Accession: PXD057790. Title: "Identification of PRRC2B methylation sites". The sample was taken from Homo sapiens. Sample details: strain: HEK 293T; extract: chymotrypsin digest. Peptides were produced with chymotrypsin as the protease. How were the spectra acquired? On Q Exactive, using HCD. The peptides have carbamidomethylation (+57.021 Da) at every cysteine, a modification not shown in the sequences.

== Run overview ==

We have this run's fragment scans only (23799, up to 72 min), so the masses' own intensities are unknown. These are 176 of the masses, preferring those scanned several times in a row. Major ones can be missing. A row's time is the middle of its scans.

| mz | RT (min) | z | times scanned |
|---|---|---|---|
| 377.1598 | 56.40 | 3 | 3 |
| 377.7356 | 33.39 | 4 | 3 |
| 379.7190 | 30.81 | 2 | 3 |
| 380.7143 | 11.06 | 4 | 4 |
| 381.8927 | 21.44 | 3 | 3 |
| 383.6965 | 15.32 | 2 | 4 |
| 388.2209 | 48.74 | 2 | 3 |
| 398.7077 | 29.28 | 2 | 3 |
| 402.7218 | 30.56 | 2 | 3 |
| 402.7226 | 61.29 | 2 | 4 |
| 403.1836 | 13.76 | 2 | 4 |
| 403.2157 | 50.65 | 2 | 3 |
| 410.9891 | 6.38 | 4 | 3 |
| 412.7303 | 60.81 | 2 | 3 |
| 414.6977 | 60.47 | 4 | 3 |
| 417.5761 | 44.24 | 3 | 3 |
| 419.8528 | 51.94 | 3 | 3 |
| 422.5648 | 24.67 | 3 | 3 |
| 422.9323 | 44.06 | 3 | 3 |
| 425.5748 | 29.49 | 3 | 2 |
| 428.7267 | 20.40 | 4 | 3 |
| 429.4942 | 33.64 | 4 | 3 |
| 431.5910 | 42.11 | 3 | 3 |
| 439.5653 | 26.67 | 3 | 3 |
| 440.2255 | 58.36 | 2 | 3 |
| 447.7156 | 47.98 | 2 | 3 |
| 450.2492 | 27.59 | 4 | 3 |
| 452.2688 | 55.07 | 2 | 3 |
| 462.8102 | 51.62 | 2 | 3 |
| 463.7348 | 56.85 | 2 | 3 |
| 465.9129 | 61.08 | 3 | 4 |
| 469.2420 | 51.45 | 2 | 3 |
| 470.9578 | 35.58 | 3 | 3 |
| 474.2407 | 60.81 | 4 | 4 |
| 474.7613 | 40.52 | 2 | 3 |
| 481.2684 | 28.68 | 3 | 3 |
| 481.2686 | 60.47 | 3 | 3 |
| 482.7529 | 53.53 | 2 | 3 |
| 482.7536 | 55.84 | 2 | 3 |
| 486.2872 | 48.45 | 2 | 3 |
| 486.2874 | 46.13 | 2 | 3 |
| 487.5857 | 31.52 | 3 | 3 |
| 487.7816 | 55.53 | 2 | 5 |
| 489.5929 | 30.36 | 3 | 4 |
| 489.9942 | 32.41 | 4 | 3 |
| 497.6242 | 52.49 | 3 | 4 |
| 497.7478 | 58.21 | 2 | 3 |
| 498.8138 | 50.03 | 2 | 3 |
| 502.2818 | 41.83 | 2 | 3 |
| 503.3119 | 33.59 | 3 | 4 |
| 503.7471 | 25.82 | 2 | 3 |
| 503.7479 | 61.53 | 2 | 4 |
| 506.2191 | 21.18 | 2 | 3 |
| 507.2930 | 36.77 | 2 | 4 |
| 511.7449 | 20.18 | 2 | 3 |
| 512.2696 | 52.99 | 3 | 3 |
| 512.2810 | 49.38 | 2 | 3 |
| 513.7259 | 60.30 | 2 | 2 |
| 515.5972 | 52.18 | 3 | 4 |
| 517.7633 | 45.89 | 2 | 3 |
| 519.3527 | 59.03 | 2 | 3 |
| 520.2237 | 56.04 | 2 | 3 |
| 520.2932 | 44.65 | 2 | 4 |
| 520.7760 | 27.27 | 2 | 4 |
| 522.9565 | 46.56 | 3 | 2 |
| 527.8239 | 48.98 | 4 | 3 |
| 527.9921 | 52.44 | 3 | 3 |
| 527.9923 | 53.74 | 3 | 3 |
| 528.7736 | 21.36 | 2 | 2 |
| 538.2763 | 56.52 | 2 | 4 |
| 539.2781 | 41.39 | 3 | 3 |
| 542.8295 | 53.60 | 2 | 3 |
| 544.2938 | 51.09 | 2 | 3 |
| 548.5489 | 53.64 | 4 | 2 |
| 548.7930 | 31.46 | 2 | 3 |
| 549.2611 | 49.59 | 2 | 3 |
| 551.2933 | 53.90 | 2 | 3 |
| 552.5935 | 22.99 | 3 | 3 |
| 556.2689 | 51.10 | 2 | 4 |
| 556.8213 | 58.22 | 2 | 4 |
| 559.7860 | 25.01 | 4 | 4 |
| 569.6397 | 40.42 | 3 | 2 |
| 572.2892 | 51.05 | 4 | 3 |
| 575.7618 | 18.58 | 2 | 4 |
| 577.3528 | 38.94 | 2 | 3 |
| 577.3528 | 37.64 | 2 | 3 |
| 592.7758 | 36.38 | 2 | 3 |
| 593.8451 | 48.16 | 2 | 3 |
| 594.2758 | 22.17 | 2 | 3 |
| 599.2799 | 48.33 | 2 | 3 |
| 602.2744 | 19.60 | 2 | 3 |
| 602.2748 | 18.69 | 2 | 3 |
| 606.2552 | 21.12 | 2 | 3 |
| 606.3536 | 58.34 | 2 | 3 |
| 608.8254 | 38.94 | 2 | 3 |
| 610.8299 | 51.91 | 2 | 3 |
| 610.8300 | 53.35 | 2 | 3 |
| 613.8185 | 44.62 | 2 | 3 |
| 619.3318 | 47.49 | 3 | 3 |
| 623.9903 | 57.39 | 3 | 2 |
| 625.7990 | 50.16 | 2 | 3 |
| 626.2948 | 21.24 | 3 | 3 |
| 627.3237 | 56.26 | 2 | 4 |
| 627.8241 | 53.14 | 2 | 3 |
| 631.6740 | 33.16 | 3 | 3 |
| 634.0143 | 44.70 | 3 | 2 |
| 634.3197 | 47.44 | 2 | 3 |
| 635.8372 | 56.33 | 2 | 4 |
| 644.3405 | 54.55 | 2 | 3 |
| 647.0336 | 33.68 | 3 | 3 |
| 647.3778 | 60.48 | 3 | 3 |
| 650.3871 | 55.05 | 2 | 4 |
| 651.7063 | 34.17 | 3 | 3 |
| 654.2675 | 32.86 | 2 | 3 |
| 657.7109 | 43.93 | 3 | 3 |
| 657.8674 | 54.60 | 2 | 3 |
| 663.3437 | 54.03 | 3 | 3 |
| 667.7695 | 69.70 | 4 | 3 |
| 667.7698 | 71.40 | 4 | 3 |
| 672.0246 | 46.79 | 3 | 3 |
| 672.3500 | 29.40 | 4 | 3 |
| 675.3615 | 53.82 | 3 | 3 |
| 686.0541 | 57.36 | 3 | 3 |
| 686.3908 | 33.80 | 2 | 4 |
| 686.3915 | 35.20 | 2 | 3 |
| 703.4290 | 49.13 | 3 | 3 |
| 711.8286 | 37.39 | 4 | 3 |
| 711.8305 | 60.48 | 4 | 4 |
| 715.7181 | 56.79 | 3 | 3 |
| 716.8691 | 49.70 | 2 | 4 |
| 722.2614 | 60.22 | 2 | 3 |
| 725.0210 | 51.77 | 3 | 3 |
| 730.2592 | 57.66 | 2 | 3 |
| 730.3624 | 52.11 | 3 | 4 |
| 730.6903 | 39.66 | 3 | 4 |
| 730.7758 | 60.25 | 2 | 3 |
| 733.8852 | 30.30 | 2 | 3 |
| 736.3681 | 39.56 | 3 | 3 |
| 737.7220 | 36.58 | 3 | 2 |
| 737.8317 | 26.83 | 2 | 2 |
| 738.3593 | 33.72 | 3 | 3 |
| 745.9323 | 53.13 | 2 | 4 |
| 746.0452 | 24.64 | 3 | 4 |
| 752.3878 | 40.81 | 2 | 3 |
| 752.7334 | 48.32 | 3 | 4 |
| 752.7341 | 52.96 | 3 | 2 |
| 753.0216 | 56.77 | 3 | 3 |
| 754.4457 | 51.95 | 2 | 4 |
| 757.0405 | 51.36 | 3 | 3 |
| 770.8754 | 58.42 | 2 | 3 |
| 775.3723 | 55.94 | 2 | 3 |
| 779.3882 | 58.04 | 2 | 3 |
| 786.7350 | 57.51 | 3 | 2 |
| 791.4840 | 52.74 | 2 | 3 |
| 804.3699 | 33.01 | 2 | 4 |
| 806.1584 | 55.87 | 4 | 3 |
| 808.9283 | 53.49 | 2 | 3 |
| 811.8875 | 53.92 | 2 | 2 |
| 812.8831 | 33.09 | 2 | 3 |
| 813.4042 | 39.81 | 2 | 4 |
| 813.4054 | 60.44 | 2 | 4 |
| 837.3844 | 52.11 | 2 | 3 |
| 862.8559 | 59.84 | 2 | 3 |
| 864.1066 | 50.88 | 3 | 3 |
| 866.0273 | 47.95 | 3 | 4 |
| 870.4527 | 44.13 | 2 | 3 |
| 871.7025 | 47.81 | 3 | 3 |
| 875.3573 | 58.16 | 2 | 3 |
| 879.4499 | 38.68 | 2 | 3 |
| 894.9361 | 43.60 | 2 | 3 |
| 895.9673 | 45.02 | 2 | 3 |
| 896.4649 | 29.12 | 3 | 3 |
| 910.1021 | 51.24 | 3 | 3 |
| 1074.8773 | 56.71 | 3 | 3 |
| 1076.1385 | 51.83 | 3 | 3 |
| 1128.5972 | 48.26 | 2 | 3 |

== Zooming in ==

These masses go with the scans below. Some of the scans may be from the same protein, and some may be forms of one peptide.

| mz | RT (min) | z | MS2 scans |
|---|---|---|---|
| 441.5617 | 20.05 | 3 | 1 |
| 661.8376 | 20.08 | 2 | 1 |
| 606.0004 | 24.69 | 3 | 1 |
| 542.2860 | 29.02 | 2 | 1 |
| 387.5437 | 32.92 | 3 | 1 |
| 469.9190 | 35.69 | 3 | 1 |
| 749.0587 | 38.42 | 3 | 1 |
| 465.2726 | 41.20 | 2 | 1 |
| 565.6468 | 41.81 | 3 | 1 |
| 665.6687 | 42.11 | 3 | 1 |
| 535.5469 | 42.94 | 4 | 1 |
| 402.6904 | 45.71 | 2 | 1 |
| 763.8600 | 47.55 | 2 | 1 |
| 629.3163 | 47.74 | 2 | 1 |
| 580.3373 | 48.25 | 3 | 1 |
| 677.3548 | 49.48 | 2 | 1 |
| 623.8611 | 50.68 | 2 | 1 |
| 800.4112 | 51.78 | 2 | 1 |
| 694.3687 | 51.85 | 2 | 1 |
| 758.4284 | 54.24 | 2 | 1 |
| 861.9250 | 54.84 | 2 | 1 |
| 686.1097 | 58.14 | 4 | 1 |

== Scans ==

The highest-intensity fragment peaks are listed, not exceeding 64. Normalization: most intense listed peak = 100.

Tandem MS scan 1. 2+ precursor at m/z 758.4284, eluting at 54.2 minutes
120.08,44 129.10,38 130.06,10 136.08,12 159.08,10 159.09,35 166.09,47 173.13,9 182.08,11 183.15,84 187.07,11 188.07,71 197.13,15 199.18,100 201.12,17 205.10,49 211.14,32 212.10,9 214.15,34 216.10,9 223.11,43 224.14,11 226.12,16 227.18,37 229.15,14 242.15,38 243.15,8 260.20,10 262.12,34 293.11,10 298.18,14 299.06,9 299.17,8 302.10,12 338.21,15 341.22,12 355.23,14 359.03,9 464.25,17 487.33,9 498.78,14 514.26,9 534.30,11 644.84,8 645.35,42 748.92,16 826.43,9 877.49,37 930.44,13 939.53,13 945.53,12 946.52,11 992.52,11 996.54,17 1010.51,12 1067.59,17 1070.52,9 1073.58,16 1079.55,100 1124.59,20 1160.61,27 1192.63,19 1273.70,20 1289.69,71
Explained peaks:
imm(F): 120.08
y1: 166.09
a2: 199.18
y2-H2O: 205.10
y2: 223.11
b2: 227.18
int IGA: 242.15
int PIS: 298.18
int IGAG: 299.17
y5: 464.25
y13++: 645.35
y9: 877.49
y10: 992.52
y11: 1079.55
y12: 1192.63
y13: 1289.69
Best candidate: ILPISDVRASIGAGF [99%]

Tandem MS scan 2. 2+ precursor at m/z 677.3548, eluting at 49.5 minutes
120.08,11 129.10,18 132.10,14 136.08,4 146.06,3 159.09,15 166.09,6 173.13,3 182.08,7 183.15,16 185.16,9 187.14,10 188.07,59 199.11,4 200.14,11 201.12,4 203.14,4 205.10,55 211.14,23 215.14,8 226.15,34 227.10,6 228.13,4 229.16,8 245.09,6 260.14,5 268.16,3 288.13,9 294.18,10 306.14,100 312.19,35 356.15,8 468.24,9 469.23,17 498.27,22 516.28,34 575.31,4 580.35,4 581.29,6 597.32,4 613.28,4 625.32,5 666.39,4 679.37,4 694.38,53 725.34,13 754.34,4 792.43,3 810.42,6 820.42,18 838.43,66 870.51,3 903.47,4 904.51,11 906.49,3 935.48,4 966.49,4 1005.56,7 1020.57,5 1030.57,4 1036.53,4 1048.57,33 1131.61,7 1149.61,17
Explained peaks:
imm(W): 159.09
int IP-CO: 183.15
int LT-CO: 187.14
int PE-CO: 199.11
y1: 205.10
int IP: 211.14
int LT: 215.14
int PK: 226.15
int PE: 227.10
y2-H2O: 288.13
int PLT-H2O: 294.18
y2: 306.14
int PLT: 312.19
int PEE: 356.15
b9++: 468.24
int PEEI: 469.23
y4-H2O: 498.27
y4: 516.28
b11++: 575.31
int PKPEE: 581.29
int PEEIPL: 679.37
int PKPEEI: 694.38
b7: 725.34
b8-H2O: 820.42
b8: 838.43
b9: 935.48
y8-H2O: 966.49
a10: 1020.57
b10-H2O: 1030.57
b10: 1048.57
b11-H2O: 1131.61
b11: 1149.61
Best candidate: GSPKPEEIPLTW [90%]

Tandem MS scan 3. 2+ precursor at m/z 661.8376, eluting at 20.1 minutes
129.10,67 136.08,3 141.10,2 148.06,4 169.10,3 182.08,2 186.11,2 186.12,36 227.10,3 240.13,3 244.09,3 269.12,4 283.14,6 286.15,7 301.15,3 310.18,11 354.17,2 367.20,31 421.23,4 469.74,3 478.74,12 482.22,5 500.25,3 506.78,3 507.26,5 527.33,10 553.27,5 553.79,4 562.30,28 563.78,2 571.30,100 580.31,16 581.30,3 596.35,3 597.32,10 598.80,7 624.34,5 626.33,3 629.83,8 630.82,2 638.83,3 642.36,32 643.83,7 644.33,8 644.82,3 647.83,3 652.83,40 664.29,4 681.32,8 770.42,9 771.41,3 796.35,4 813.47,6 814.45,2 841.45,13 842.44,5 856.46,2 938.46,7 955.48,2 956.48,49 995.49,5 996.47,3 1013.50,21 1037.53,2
Explained peaks:
imm(Y): 136.08
y1: 182.08
int GK: 186.12
int DQ: 244.09
b2-NH3: 269.12
b2: 286.15
int DGK: 301.15
y2: 310.18
y3: 367.20
b7++: 421.23
b8-H2O++: 469.74
b8++: 478.74
y4: 482.22
b4: 527.33
y5: 553.27
b10-H2O++: 562.30
b10++: 571.30
y10++: 597.32
b5-H2O: 624.34
b5: 642.36
parent-H2O++: 652.83
y6-NH3: 664.29
y6: 681.32
b6: 770.42
y7: 796.35
b7: 841.45
b8-H2O: 938.46
b8: 956.48
b9-H2O: 995.49
b9-NH3: 996.47
b9: 1013.50
y9: 1037.53
Best candidate: ERLKDQADGKY [99%]

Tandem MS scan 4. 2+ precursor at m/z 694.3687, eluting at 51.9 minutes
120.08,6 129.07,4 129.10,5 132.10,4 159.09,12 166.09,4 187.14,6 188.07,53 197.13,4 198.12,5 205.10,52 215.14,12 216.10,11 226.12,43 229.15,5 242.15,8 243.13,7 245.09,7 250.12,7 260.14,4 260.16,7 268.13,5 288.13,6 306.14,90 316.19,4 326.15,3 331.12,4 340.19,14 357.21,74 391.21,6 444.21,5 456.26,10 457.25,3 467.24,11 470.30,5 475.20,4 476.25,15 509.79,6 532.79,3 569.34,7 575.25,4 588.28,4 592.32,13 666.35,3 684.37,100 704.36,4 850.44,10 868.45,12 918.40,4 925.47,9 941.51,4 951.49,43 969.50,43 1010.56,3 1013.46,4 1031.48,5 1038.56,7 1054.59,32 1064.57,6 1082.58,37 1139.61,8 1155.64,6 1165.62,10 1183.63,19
Explained peaks:
imm(W): 159.09
int TI-CO: 187.14
int TI-H2O: 197.13
y1: 205.10
int TI: 215.14
y2-H2O: 288.13
y2: 306.14
int TIT: 316.19
b7++: 391.21
b4: 456.26
b9-H2O++: 476.25
b10-H2O++: 532.79
b5: 569.34
b11++: 592.32
b6-H2O: 666.35
b6: 684.37
y6: 704.36
b8-H2O: 850.44
b8: 868.45
b9-H2O: 951.49
b9: 969.50
a10: 1054.59
b10-H2O: 1064.57
b10: 1082.58
a11: 1155.64
b11-H2O: 1165.62
b11: 1183.63
Best candidate: ARLDIDPSTITW [90%]
Another precursor seems to contribute: GASQMLDSQLPQL, 2+, precursor 694.35. Ions: b2 129.07, y1 132.10, b3 216.10, y2 260.16, y3 357.21, y4 470.30, b5 475.20, b6 588.28, b9 918.40, b10 1031.48

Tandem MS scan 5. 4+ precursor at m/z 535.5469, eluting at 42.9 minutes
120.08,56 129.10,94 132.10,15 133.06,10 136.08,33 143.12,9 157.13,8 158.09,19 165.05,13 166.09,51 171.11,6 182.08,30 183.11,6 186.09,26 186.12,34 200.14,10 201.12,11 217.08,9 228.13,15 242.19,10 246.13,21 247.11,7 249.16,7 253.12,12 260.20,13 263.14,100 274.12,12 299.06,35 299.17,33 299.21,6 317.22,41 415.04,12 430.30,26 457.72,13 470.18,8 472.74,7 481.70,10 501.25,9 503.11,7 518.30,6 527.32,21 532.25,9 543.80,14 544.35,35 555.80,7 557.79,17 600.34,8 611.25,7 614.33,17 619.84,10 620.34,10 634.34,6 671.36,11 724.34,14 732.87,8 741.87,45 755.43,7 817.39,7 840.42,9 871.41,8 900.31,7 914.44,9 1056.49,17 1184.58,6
Explained peaks:
y1: 132.10
a2: 158.09
b2: 186.09
y2-H2O: 242.19
y2: 260.20
b3: 299.17
y3-H2O: 299.21
y3: 317.22
y4: 430.30
y5-NH3: 527.32
y5: 544.35
b10++: 555.80
y17+++: 614.33
b14-H2O++: 732.87
b14++: 741.87
y7-NH3: 755.43
Best candidate: NALKPEKDVDGVTDINLGKL [90%]

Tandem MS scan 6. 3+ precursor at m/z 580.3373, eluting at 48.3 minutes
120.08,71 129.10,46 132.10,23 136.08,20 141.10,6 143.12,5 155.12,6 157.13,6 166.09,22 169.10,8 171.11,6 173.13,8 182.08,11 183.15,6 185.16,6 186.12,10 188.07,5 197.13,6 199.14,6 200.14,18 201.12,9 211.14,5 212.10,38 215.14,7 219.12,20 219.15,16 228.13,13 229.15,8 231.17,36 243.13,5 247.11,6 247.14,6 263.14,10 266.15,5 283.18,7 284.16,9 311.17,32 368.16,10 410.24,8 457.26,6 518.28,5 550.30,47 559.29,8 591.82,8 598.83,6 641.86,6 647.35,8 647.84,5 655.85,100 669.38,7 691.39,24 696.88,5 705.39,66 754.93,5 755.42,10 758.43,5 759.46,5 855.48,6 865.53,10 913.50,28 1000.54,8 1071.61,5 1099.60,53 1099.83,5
Explained peaks:
y1: 132.10
a2: 200.14
b2: 228.13
y2: 231.17
int VPN: 311.17
int VPNV: 410.24
b10++: 550.30
b11++: 598.83
b12++: 655.85
b13-NH3++: 696.88
b13++: 705.39
b9: 1000.54
a10: 1071.61
b10: 1099.60
Best candidate: NIKCRASGLVPNVVVL [99%]

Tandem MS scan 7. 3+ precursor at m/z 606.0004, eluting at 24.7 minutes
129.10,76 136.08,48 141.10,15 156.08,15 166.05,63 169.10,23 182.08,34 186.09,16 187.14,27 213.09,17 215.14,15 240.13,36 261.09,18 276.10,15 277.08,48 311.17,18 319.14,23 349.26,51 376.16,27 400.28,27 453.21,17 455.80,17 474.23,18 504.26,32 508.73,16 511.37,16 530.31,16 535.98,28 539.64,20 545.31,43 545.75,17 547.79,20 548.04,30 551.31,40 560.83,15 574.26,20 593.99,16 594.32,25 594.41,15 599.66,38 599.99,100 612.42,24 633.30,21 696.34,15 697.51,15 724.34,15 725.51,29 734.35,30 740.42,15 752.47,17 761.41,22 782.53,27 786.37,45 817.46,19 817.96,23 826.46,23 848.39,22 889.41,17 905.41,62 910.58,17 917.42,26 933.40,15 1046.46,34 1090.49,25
Explained peaks:
imm(Y): 136.08
y1: 182.08
y2: 319.14
y3: 376.16
y8++: 453.21
b8++: 455.80
y4: 504.26
y9-NH3++: 508.73
b4: 511.37
y10++: 545.75
b5-H2O: 594.41
parent-H2O+++: 599.66
parent-NH3+++: 599.99
b5: 612.42
y5: 633.30
a6: 697.51
b6: 725.51
y6: 734.35
b14-NH3++: 740.42
b7: 782.53
b15++: 817.46
b15++ 13C: 817.96
y7: 848.39
y8: 905.41
b8: 910.58
y10: 1090.49
Best candidate: LRKITIGQGNTEKGHY isolated at M+1 [99%]

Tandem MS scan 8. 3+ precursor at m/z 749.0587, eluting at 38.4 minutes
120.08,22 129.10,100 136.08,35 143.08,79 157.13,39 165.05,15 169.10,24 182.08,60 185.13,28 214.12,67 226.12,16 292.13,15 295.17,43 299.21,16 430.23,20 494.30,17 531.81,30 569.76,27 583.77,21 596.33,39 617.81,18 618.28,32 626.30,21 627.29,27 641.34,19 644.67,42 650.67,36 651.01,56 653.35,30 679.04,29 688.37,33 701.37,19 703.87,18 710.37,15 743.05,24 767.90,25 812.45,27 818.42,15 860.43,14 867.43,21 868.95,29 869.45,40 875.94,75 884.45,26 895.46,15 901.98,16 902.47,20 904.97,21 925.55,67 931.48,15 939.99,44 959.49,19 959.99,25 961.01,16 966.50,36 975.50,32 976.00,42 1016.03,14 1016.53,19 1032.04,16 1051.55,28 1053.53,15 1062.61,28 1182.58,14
Explained peaks:
imm(Y): 136.08
b2: 143.08
int AI-CO: 157.13
y1: 182.08
int AI: 185.13
b3: 214.12
y2: 295.17
y4: 494.30
b10++: 531.81
b11++: 596.33
b12++: 653.35
y18+++: 701.37
b13++: 703.87
y6: 710.37
parent-NH3+++: 743.05
b14++: 767.90
b8: 812.45
b15++: 818.42
b16-NH3++: 867.43
b16++: 875.94
y15++: 901.98
y15++ 13C: 902.47
b9: 925.55
b17-NH3++: 931.48
b17++: 939.99
y16++: 959.49
y16++ 13C: 959.99
b18-H2O++: 966.50
b18++: 975.50
b18++ 13C: 976.00
y17++: 1016.03
y17++ 13C: 1016.53
b19++: 1032.04
y18++: 1051.55
y9: 1053.53
b10: 1062.61
Best candidate: AAAIDTRILHENTQTDKALY isolated at M+1 [99%]

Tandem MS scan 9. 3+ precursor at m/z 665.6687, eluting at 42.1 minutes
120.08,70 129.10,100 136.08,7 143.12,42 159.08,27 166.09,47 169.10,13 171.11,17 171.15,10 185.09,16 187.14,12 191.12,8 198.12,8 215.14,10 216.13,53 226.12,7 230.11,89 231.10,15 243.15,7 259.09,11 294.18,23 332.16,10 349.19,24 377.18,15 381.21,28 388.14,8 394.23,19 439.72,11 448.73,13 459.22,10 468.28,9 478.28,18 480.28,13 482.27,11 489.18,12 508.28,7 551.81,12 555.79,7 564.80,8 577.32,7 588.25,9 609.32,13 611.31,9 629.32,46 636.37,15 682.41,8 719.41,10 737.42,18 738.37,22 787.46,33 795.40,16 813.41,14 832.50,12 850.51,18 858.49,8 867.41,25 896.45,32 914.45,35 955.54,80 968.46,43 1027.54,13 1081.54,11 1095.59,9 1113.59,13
Explained peaks:
imm(F): 120.08
a2: 143.12
y1: 166.09
b2: 171.11
int PS: 185.09
int TL-CO: 187.14
b4-H2O++: 198.12
int TL: 215.14
int SK: 216.13
int TE: 231.10
int EE: 259.09
y2: 294.18
y3: 381.21
int EEE: 388.14
b9-H2O++: 448.73
int NKTD: 459.22
y4: 480.28
int TEEE: 489.18
b11-H2O++: 555.79
b11++: 564.80
y5: 609.32
b6-H2O: 611.31
b6: 629.32
y6: 738.37
b8-H2O: 795.40
b8: 813.41
y7: 867.41
b9-H2O: 896.45
b9: 914.45
y8: 968.46
b10: 1027.54
y9: 1081.54
Best candidate: GINKTDPSTLTEEEVSKF [99%]

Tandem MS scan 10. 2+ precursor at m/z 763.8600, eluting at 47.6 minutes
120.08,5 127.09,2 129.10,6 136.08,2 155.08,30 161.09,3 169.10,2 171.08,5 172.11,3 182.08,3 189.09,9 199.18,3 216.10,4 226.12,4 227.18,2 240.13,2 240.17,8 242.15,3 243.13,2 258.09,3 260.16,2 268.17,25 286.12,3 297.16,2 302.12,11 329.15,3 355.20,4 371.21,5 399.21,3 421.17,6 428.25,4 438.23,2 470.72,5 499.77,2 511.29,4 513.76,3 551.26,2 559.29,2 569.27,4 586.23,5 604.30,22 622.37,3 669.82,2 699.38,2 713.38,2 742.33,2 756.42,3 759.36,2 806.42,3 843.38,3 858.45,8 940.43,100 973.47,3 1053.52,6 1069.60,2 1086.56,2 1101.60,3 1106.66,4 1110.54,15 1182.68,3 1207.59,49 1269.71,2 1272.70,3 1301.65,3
Explained peaks:
imm(F): 120.08
int PG-CO: 127.09
imm(Y): 136.08
int PG: 155.08
a2: 161.09
b2-H2O: 171.08
y1: 182.08
b2: 189.09
int PC: 258.09
int PGL: 268.17
int MPG: 286.12
b3-H2O: 302.12
y2: 329.15
int MPGL: 399.21
y7++: 470.72
b6-H2O: 569.27
y4: 586.23
y10++: 604.30
int PGLPTR: 622.37
y11++: 669.82
y5: 742.33
int PTRPCF: 759.36
y6: 843.38
y7: 940.43
y8: 1053.52
y9: 1110.54
y10: 1207.59
Best candidate: STMPGLPTRPCFY [99%]

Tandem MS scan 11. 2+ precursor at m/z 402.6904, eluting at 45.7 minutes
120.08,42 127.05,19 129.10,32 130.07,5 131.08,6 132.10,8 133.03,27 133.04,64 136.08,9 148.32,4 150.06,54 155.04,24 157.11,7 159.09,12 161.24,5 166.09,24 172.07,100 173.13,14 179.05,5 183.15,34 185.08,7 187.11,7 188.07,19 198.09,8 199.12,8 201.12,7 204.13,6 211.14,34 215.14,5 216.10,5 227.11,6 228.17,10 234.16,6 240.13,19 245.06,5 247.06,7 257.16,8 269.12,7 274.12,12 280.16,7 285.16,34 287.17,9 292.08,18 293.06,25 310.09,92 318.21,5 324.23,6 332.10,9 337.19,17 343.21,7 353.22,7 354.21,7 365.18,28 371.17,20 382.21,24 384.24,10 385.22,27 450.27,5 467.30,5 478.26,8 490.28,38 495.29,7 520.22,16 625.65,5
Explained peaks:
imm(C(cam)): 133.04
y1: 150.06
b2-NH3: 155.04
b2: 172.07
a3: 257.16
b3: 285.16
y2-H2O: 292.08
y2: 310.09
int LPI: 324.23
a4: 354.21
b4-NH3: 365.18
int PIC: 371.17
b4: 382.21
a5: 467.30
b5-NH3: 478.26
b5: 495.29
y4: 520.22
Best candidate: GNLPICM [99%]

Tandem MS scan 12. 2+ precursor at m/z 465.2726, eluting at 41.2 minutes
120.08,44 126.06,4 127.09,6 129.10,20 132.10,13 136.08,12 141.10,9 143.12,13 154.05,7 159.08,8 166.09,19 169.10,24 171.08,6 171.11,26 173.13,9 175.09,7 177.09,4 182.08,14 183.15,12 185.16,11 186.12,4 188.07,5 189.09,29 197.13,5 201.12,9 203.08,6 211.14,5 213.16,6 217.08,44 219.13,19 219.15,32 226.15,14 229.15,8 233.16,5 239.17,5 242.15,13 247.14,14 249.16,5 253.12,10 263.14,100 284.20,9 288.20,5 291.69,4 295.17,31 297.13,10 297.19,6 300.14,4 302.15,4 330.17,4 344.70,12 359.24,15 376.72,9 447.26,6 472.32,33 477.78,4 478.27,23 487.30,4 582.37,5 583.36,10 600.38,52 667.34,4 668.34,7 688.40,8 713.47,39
Explained peaks:
y1: 132.10
a2: 189.09
b2: 217.08
y2: 288.20
b3: 330.17
y3: 359.24
y4: 472.32
y5-NH3: 583.36
y5: 600.38
y6: 713.47
Best candidate: SEIQLARL [99%]

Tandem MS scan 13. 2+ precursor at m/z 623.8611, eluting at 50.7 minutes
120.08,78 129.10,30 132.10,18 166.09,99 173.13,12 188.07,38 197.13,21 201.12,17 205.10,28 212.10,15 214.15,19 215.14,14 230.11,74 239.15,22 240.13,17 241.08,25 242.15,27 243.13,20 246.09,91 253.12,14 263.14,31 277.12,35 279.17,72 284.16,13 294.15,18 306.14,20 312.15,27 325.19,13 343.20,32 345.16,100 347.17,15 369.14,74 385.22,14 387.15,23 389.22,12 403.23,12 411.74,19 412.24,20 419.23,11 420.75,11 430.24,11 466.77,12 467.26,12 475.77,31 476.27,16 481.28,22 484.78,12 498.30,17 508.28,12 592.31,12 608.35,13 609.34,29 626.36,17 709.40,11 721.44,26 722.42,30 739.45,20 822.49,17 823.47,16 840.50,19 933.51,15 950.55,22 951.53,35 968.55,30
Explained peaks:
imm(F): 120.08
y1: 166.09
int IT-H2O: 197.13
int TQ-H2O: 212.10
int QI-CO: 214.15
int IT: 215.14
int TQ: 230.11
b2-H2O: 239.15
b2-NH3: 240.13
int QI: 242.15
y2: 279.17
int QIT-H2O: 325.19
int QIT: 343.20
b3: 385.22
y3-H2O: 389.22
b7-H2O++: 411.74
b7-NH3++: 412.24
b7++: 420.75
b8-H2O++: 475.77
b8-NH3++: 476.27
b4-NH3: 481.28
b8++: 484.78
b4: 498.30
y4: 508.28
b5-H2O: 608.35
b5-NH3: 609.34
b5: 626.36
b6-H2O: 721.44
b6-NH3: 722.42
b6: 739.45
b7-H2O: 822.49
b7-NH3: 823.47
b7: 840.50
b8-H2O: 950.55
b8-NH3: 951.53
b8: 968.55
Best candidate: QKQIQITQLF [99%]

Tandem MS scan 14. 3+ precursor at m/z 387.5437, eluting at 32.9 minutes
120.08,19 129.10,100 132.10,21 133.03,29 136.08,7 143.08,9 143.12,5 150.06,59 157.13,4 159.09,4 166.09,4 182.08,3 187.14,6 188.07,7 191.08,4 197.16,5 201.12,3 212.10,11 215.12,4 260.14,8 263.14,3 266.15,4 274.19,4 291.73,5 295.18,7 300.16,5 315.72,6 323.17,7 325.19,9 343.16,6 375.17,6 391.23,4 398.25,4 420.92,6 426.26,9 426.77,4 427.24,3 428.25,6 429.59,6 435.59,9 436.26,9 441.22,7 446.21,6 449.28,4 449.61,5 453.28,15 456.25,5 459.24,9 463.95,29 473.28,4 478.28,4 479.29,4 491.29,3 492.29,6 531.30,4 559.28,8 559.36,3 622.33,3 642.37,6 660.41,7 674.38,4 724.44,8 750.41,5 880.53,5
Explained peaks:
y1: 150.06
b2: 260.14
y2: 263.14
b3: 375.17
b4: 446.21
Best candidate: MKDAIKPNLM [99%]

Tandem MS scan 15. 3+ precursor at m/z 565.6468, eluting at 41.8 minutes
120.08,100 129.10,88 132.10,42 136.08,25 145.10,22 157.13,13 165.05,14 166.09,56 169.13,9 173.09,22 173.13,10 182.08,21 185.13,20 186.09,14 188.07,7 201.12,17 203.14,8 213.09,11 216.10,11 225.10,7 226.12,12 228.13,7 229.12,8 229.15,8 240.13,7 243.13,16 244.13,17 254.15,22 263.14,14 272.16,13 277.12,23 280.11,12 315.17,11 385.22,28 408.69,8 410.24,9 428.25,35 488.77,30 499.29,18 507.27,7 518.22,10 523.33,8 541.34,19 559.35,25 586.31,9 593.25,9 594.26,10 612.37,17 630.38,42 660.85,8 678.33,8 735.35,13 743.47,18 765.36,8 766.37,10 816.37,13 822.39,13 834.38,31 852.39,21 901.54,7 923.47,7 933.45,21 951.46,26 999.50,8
Explained peaks:
y1: 132.10
y2-H2O: 185.13
b2: 186.09
y2: 203.14
int ADK: 315.17
int LADK: 428.25
b5: 507.27
y5-H2O: 541.34
y5: 559.35
y6-H2O: 612.37
y6: 630.38
b7: 678.33
y7: 743.47
b8: 765.36
b9-H2O: 834.38
b9: 852.39
a10: 923.47
b10-H2O: 933.45
b10: 951.46
Best candidate: ANIAHGNSSVLADKIAL isolated at M+1 [99%]

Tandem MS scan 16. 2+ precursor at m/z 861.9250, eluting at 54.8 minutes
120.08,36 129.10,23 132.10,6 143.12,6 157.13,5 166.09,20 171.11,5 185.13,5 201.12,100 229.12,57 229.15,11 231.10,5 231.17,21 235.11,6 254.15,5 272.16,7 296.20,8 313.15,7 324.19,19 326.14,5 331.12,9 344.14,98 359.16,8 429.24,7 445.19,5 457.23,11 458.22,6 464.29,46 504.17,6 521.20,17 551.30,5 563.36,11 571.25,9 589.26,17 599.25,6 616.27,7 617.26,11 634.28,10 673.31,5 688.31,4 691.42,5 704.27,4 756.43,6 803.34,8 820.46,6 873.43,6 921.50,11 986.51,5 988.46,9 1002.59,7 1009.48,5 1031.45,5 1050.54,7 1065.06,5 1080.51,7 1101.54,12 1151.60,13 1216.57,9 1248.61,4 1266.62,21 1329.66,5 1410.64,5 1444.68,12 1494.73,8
Explained peaks:
imm(F): 120.08
int GL-CO: 143.12
y1: 166.09
int GL: 171.11
a2: 201.12
b2: 229.12
int TE: 231.10
b3-H2O: 326.14
b3: 344.14
int TEQ: 359.16
a4: 429.24
int DLDT: 445.19
b4: 457.23
int TEQV: 458.22
y4: 464.29
y5: 563.36
b6: 673.31
y6: 691.42
y7: 820.46
y8: 921.50
y9: 1050.54
y10: 1151.60
y11-H2O: 1248.61
y11: 1266.62
b13: 1444.68
y13: 1494.73
Best candidate: DIDLDTETEQVKGLF [99%]

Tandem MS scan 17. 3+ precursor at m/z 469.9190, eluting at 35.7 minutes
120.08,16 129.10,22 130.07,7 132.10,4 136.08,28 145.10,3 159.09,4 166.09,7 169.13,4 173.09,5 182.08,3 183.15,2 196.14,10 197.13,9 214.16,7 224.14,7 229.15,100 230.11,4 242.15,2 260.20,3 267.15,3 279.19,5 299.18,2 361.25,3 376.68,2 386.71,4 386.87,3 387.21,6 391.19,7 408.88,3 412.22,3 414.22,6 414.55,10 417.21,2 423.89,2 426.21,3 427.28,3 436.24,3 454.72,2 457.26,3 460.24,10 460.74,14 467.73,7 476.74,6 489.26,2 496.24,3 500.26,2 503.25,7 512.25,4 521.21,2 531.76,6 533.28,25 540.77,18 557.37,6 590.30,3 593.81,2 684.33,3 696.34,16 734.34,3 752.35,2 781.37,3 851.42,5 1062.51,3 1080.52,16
Explained peaks:
y1: 132.10
y2: 229.15
int TAG: 230.11
b8++: 376.68
b9-H2O++: 417.21
b9++: 426.21
b10-H2O++: 467.73
b10++: 476.74
b11-H2O++: 503.25
b11++: 512.25
b12-H2O++: 531.76
b12++: 540.77
b13++: 590.30
b8-H2O: 734.34
b8: 752.35
b9: 851.42
b12-H2O: 1062.51
b12: 1080.52
Best candidate: KMHGGGPSVTAGVPL [99%]

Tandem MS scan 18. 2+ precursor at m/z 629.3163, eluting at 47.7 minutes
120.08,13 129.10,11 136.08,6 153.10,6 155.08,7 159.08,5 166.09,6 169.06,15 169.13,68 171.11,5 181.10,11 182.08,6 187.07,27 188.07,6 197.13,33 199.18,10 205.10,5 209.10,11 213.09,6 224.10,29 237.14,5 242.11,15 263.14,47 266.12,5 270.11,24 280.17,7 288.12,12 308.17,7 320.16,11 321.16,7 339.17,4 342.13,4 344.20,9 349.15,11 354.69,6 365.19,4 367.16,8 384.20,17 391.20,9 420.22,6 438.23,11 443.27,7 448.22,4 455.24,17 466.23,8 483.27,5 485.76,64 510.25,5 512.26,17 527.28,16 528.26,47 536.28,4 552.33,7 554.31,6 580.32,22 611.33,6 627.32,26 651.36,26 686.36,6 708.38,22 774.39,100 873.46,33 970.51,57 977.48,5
Explained peaks:
imm(F): 120.08
int GP: 155.08
a2: 159.08
y1: 166.09
b2-H2O: 169.06
int PV-CO: 169.13
b2: 187.07
int PV: 197.13
int HA: 209.10
int VH: 237.14
y2: 263.14
int HAG: 266.12
b3-H2O: 270.11
b3: 288.12
int VHA: 308.17
y3: 320.16
int PVF: 344.20
int VHAG: 365.19
b4-H2O: 367.16
int FVH: 384.20
y4: 391.20
int PVFV: 443.27
int FVHA: 455.24
b5-H2O: 466.23
int VFVH: 483.27
y9++: 485.76
y10-H2O++: 527.28
y5: 528.26
y10++: 536.28
int PVFVH: 580.32
y6: 627.32
int PVFVHA: 651.36
y7: 774.39
y8: 873.46
y9: 970.51
b10-H2O: 977.48
Best candidate: EGTPVFVHAGPF [99%]

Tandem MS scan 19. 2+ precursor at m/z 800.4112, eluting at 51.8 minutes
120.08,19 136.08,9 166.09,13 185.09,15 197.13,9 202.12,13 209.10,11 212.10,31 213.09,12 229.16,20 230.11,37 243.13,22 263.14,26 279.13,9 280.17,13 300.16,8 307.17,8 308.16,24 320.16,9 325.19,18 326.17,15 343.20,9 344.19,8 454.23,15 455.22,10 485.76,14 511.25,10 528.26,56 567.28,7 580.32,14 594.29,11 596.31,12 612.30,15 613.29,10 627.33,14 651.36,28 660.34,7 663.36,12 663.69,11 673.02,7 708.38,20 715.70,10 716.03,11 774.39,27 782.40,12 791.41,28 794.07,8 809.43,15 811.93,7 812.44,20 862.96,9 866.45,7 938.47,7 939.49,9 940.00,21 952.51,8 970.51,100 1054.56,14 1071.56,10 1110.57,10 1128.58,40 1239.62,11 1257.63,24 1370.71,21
Compared with scan 18, the neutral mass is about 342.19 Da heavier. Recurring here: that scan's y1, y2, y3, y5, y6, y7, y9 and y9++.
Explained peaks:
imm(F): 120.08
y1: 166.09
int PV: 197.13
a2: 202.12
int HA: 209.10
b2-H2O: 212.10
b2-NH3: 213.09
b2: 230.11
int LE: 243.13
y2: 263.14
int LEG: 300.16
y3: 320.16
b3-H2O: 325.19
b3-NH3: 326.17
b3: 343.20
b4-H2O: 454.23
y9++: 485.76
b5-H2O: 511.25
y5: 528.26
int PVFVH: 580.32
b11-H2O++: 596.31
b6-H2O: 612.30
b6-NH3: 613.29
y6: 627.33
int PVFVHA: 651.36
b13-H2O++: 660.34
y7: 774.39
parent-H2O++: 791.41
y9: 970.51
b10-H2O: 1054.56
y10: 1071.56
y11-H2O: 1110.57
y11: 1128.58
y12-H2O: 1239.62
y12: 1257.63
y13: 1370.71
Best candidate: QTLEGTPVFVHAGPF [99%]

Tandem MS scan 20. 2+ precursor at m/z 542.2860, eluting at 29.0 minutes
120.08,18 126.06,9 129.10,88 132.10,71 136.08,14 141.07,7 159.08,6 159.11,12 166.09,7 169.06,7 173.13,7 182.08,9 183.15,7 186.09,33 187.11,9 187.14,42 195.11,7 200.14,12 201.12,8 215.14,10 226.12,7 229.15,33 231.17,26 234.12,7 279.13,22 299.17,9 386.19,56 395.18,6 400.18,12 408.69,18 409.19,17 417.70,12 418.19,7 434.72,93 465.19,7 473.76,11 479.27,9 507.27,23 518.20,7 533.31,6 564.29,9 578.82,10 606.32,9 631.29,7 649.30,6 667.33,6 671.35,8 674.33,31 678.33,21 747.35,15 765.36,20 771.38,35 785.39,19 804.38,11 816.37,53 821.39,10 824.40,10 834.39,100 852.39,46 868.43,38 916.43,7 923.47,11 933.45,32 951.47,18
Explained peaks:
y1: 132.10
b2-NH3: 169.06
b2: 186.09
y2: 231.17
b3: 299.17
b9-H2O++: 417.70
b9-NH3++: 418.19
a5: 479.27
b5: 507.27
b6: 564.29
b7: 678.33
b8-H2O: 747.35
b8: 765.36
a9: 824.40
b9-H2O: 834.39
b9: 852.39
a10: 923.47
b10-H2O: 933.45
b10: 951.47
Best candidate: ANIAHGNSSVL isolated at M+1 [99%]

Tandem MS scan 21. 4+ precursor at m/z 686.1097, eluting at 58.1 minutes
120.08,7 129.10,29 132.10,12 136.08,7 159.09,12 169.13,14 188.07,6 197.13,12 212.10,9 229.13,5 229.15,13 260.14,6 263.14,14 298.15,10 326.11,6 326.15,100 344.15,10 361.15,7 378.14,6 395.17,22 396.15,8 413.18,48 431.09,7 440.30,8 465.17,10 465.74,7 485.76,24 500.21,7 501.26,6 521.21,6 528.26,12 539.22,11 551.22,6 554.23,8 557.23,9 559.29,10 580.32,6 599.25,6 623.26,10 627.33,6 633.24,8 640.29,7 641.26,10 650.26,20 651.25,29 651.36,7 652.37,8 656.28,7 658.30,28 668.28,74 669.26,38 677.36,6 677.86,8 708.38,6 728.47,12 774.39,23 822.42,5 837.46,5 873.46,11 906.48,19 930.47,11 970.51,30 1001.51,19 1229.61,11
Relative to scan 19, this peptide measures about 1141.60 Da heavier. The peaks in common include that scan's y2, y5, y6, y7, y9 and y9++.
Explained peaks:
imm(F): 120.08
b2: 260.14
y2: 263.14
y9++: 485.76
y5: 528.26
b5: 559.29
y6: 627.33
b12-H2O++: 677.36
b12-H2O++ 13C: 677.86
y7: 774.39
y8: 873.46
y9: 970.51
Best candidate: MKDAIKPNLMQTLEGTPVFVHAGPF [90%]
Another precursor seems to contribute: VRLAPDYDALDVANKIGII, 3+, precursor 686.05. Ions: y1 132.10, b4 440.30, y7 728.47, b8 930.47, b11 1229.61

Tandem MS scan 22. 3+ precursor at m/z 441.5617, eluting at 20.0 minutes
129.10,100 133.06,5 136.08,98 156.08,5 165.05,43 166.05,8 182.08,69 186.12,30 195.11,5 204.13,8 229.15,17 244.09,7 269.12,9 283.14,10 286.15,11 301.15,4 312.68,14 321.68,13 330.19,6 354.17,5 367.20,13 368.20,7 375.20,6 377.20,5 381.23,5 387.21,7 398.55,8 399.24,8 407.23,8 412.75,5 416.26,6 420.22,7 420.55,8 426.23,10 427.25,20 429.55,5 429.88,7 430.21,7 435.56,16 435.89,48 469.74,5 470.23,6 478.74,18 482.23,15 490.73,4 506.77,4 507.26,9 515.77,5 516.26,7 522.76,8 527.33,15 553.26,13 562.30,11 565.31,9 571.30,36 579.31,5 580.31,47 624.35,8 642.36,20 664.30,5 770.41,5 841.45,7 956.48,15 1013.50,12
Same neutral mass as scan 3, at another charge and at about the same time. Recurring here: scan 3's b8, b8++, b9, b10++, y1, y3, y4 and y5.
Explained peaks:
imm(Y): 136.08
y1: 182.08
int GK: 186.12
int DQ: 244.09
b2-NH3: 269.12
b2: 286.15
int DGK: 301.15
b5-H2O++: 312.68
b5++: 321.68
y3: 367.20
b6-NH3++: 377.20
y10+++: 398.55
b3: 399.24
parent-H2O+++: 435.56
parent-NH3+++: 435.89
b8-H2O++: 469.74
b8-NH3++: 470.23
b8++: 478.74
y4: 482.23
b9++: 507.26
b4: 527.33
y5: 553.26
b10-H2O++: 562.30
b10++: 571.30
b5-H2O: 624.35
b5: 642.36
y6-NH3: 664.30
b6: 770.41
b7: 841.45
b8: 956.48
b9: 1013.50
Best candidate: ERLKDQADGKY [99%]

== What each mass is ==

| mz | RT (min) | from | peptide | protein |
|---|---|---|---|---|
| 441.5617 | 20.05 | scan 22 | ERLKDQADGKY | MTHFD1L |
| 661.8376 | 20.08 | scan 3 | ERLKDQADGKY | MTHFD1L |
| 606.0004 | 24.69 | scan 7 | LRKITIGQGNTEKGHY isolated at M+1 | MTHFD1L |
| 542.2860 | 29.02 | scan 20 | ANIAHGNSSVL isolated at M+1 | MTHFD1L |
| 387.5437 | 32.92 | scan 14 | MKDAIKPNLM | MTHFD1L (or a close relative) |
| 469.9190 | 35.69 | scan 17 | KMHGGGPSVTAGVPL | MTHFD1L |
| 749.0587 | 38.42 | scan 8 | AAAIDTRILHENTQTDKALY isolated at M+1 | MTHFD1L |
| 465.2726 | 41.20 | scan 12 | SEIQLARL | MTHFD1L |
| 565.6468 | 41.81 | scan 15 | ANIAHGNSSVLADKIAL isolated at M+1 | MTHFD1L |
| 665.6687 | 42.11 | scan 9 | GINKTDPSTLTEEEVSKF | MTHFD1L |
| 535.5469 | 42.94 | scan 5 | NALKPEKDVDGVTDINLGKL | MTHFD1L |
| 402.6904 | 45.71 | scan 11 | GNLPICM | MTHFD1L (or a close relative) |
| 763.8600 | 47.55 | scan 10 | STMPGLPTRPCFY | MTHFD1L (or a close relative) |
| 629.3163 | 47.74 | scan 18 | EGTPVFVHAGPF | MTHFD1L (or a close relative) |
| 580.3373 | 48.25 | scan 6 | NIKCRASGLVPNVVVL | MTHFD1L |
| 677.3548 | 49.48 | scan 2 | GSPKPEEIPLTW | MTHFD1L |
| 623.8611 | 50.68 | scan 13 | QKQIQITQLF | MTHFD1L |
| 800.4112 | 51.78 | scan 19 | QTLEGTPVFVHAGPF | MTHFD1L (or a close relative) |
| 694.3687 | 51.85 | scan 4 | ARLDIDPSTITW | MTHFD1L |
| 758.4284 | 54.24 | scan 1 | ILPISDVRASIGAGF | MTHFD1L |
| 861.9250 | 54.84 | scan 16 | DIDLDTETEQVKGLF | MTHFD1L |
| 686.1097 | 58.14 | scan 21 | MKDAIKPNLMQTLEGTPVFVHAGPF | MTHFD1L (or a close relative) |

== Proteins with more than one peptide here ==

- Scans 1, 2, 3, 4, 5, 6, 7, 8, 9, 10, 11, 12, 13, 14, 15, 16, 17, 18, 19, 20, 21 and 22: 21 peptides of Monofunctional C1-tetrahydrofolate synthase, mitochondrial (MTHFD1L, Q6UB35). These scans cover residues 171-190, 270-281, 404-414, 500-519, 533-540, 544-573, 584-599, 658-699, 725-740, 748-762, 782-791, 901-907, 928-942 and 951-978 of its 978 residues. 6 of the peptides could also come from a close relative.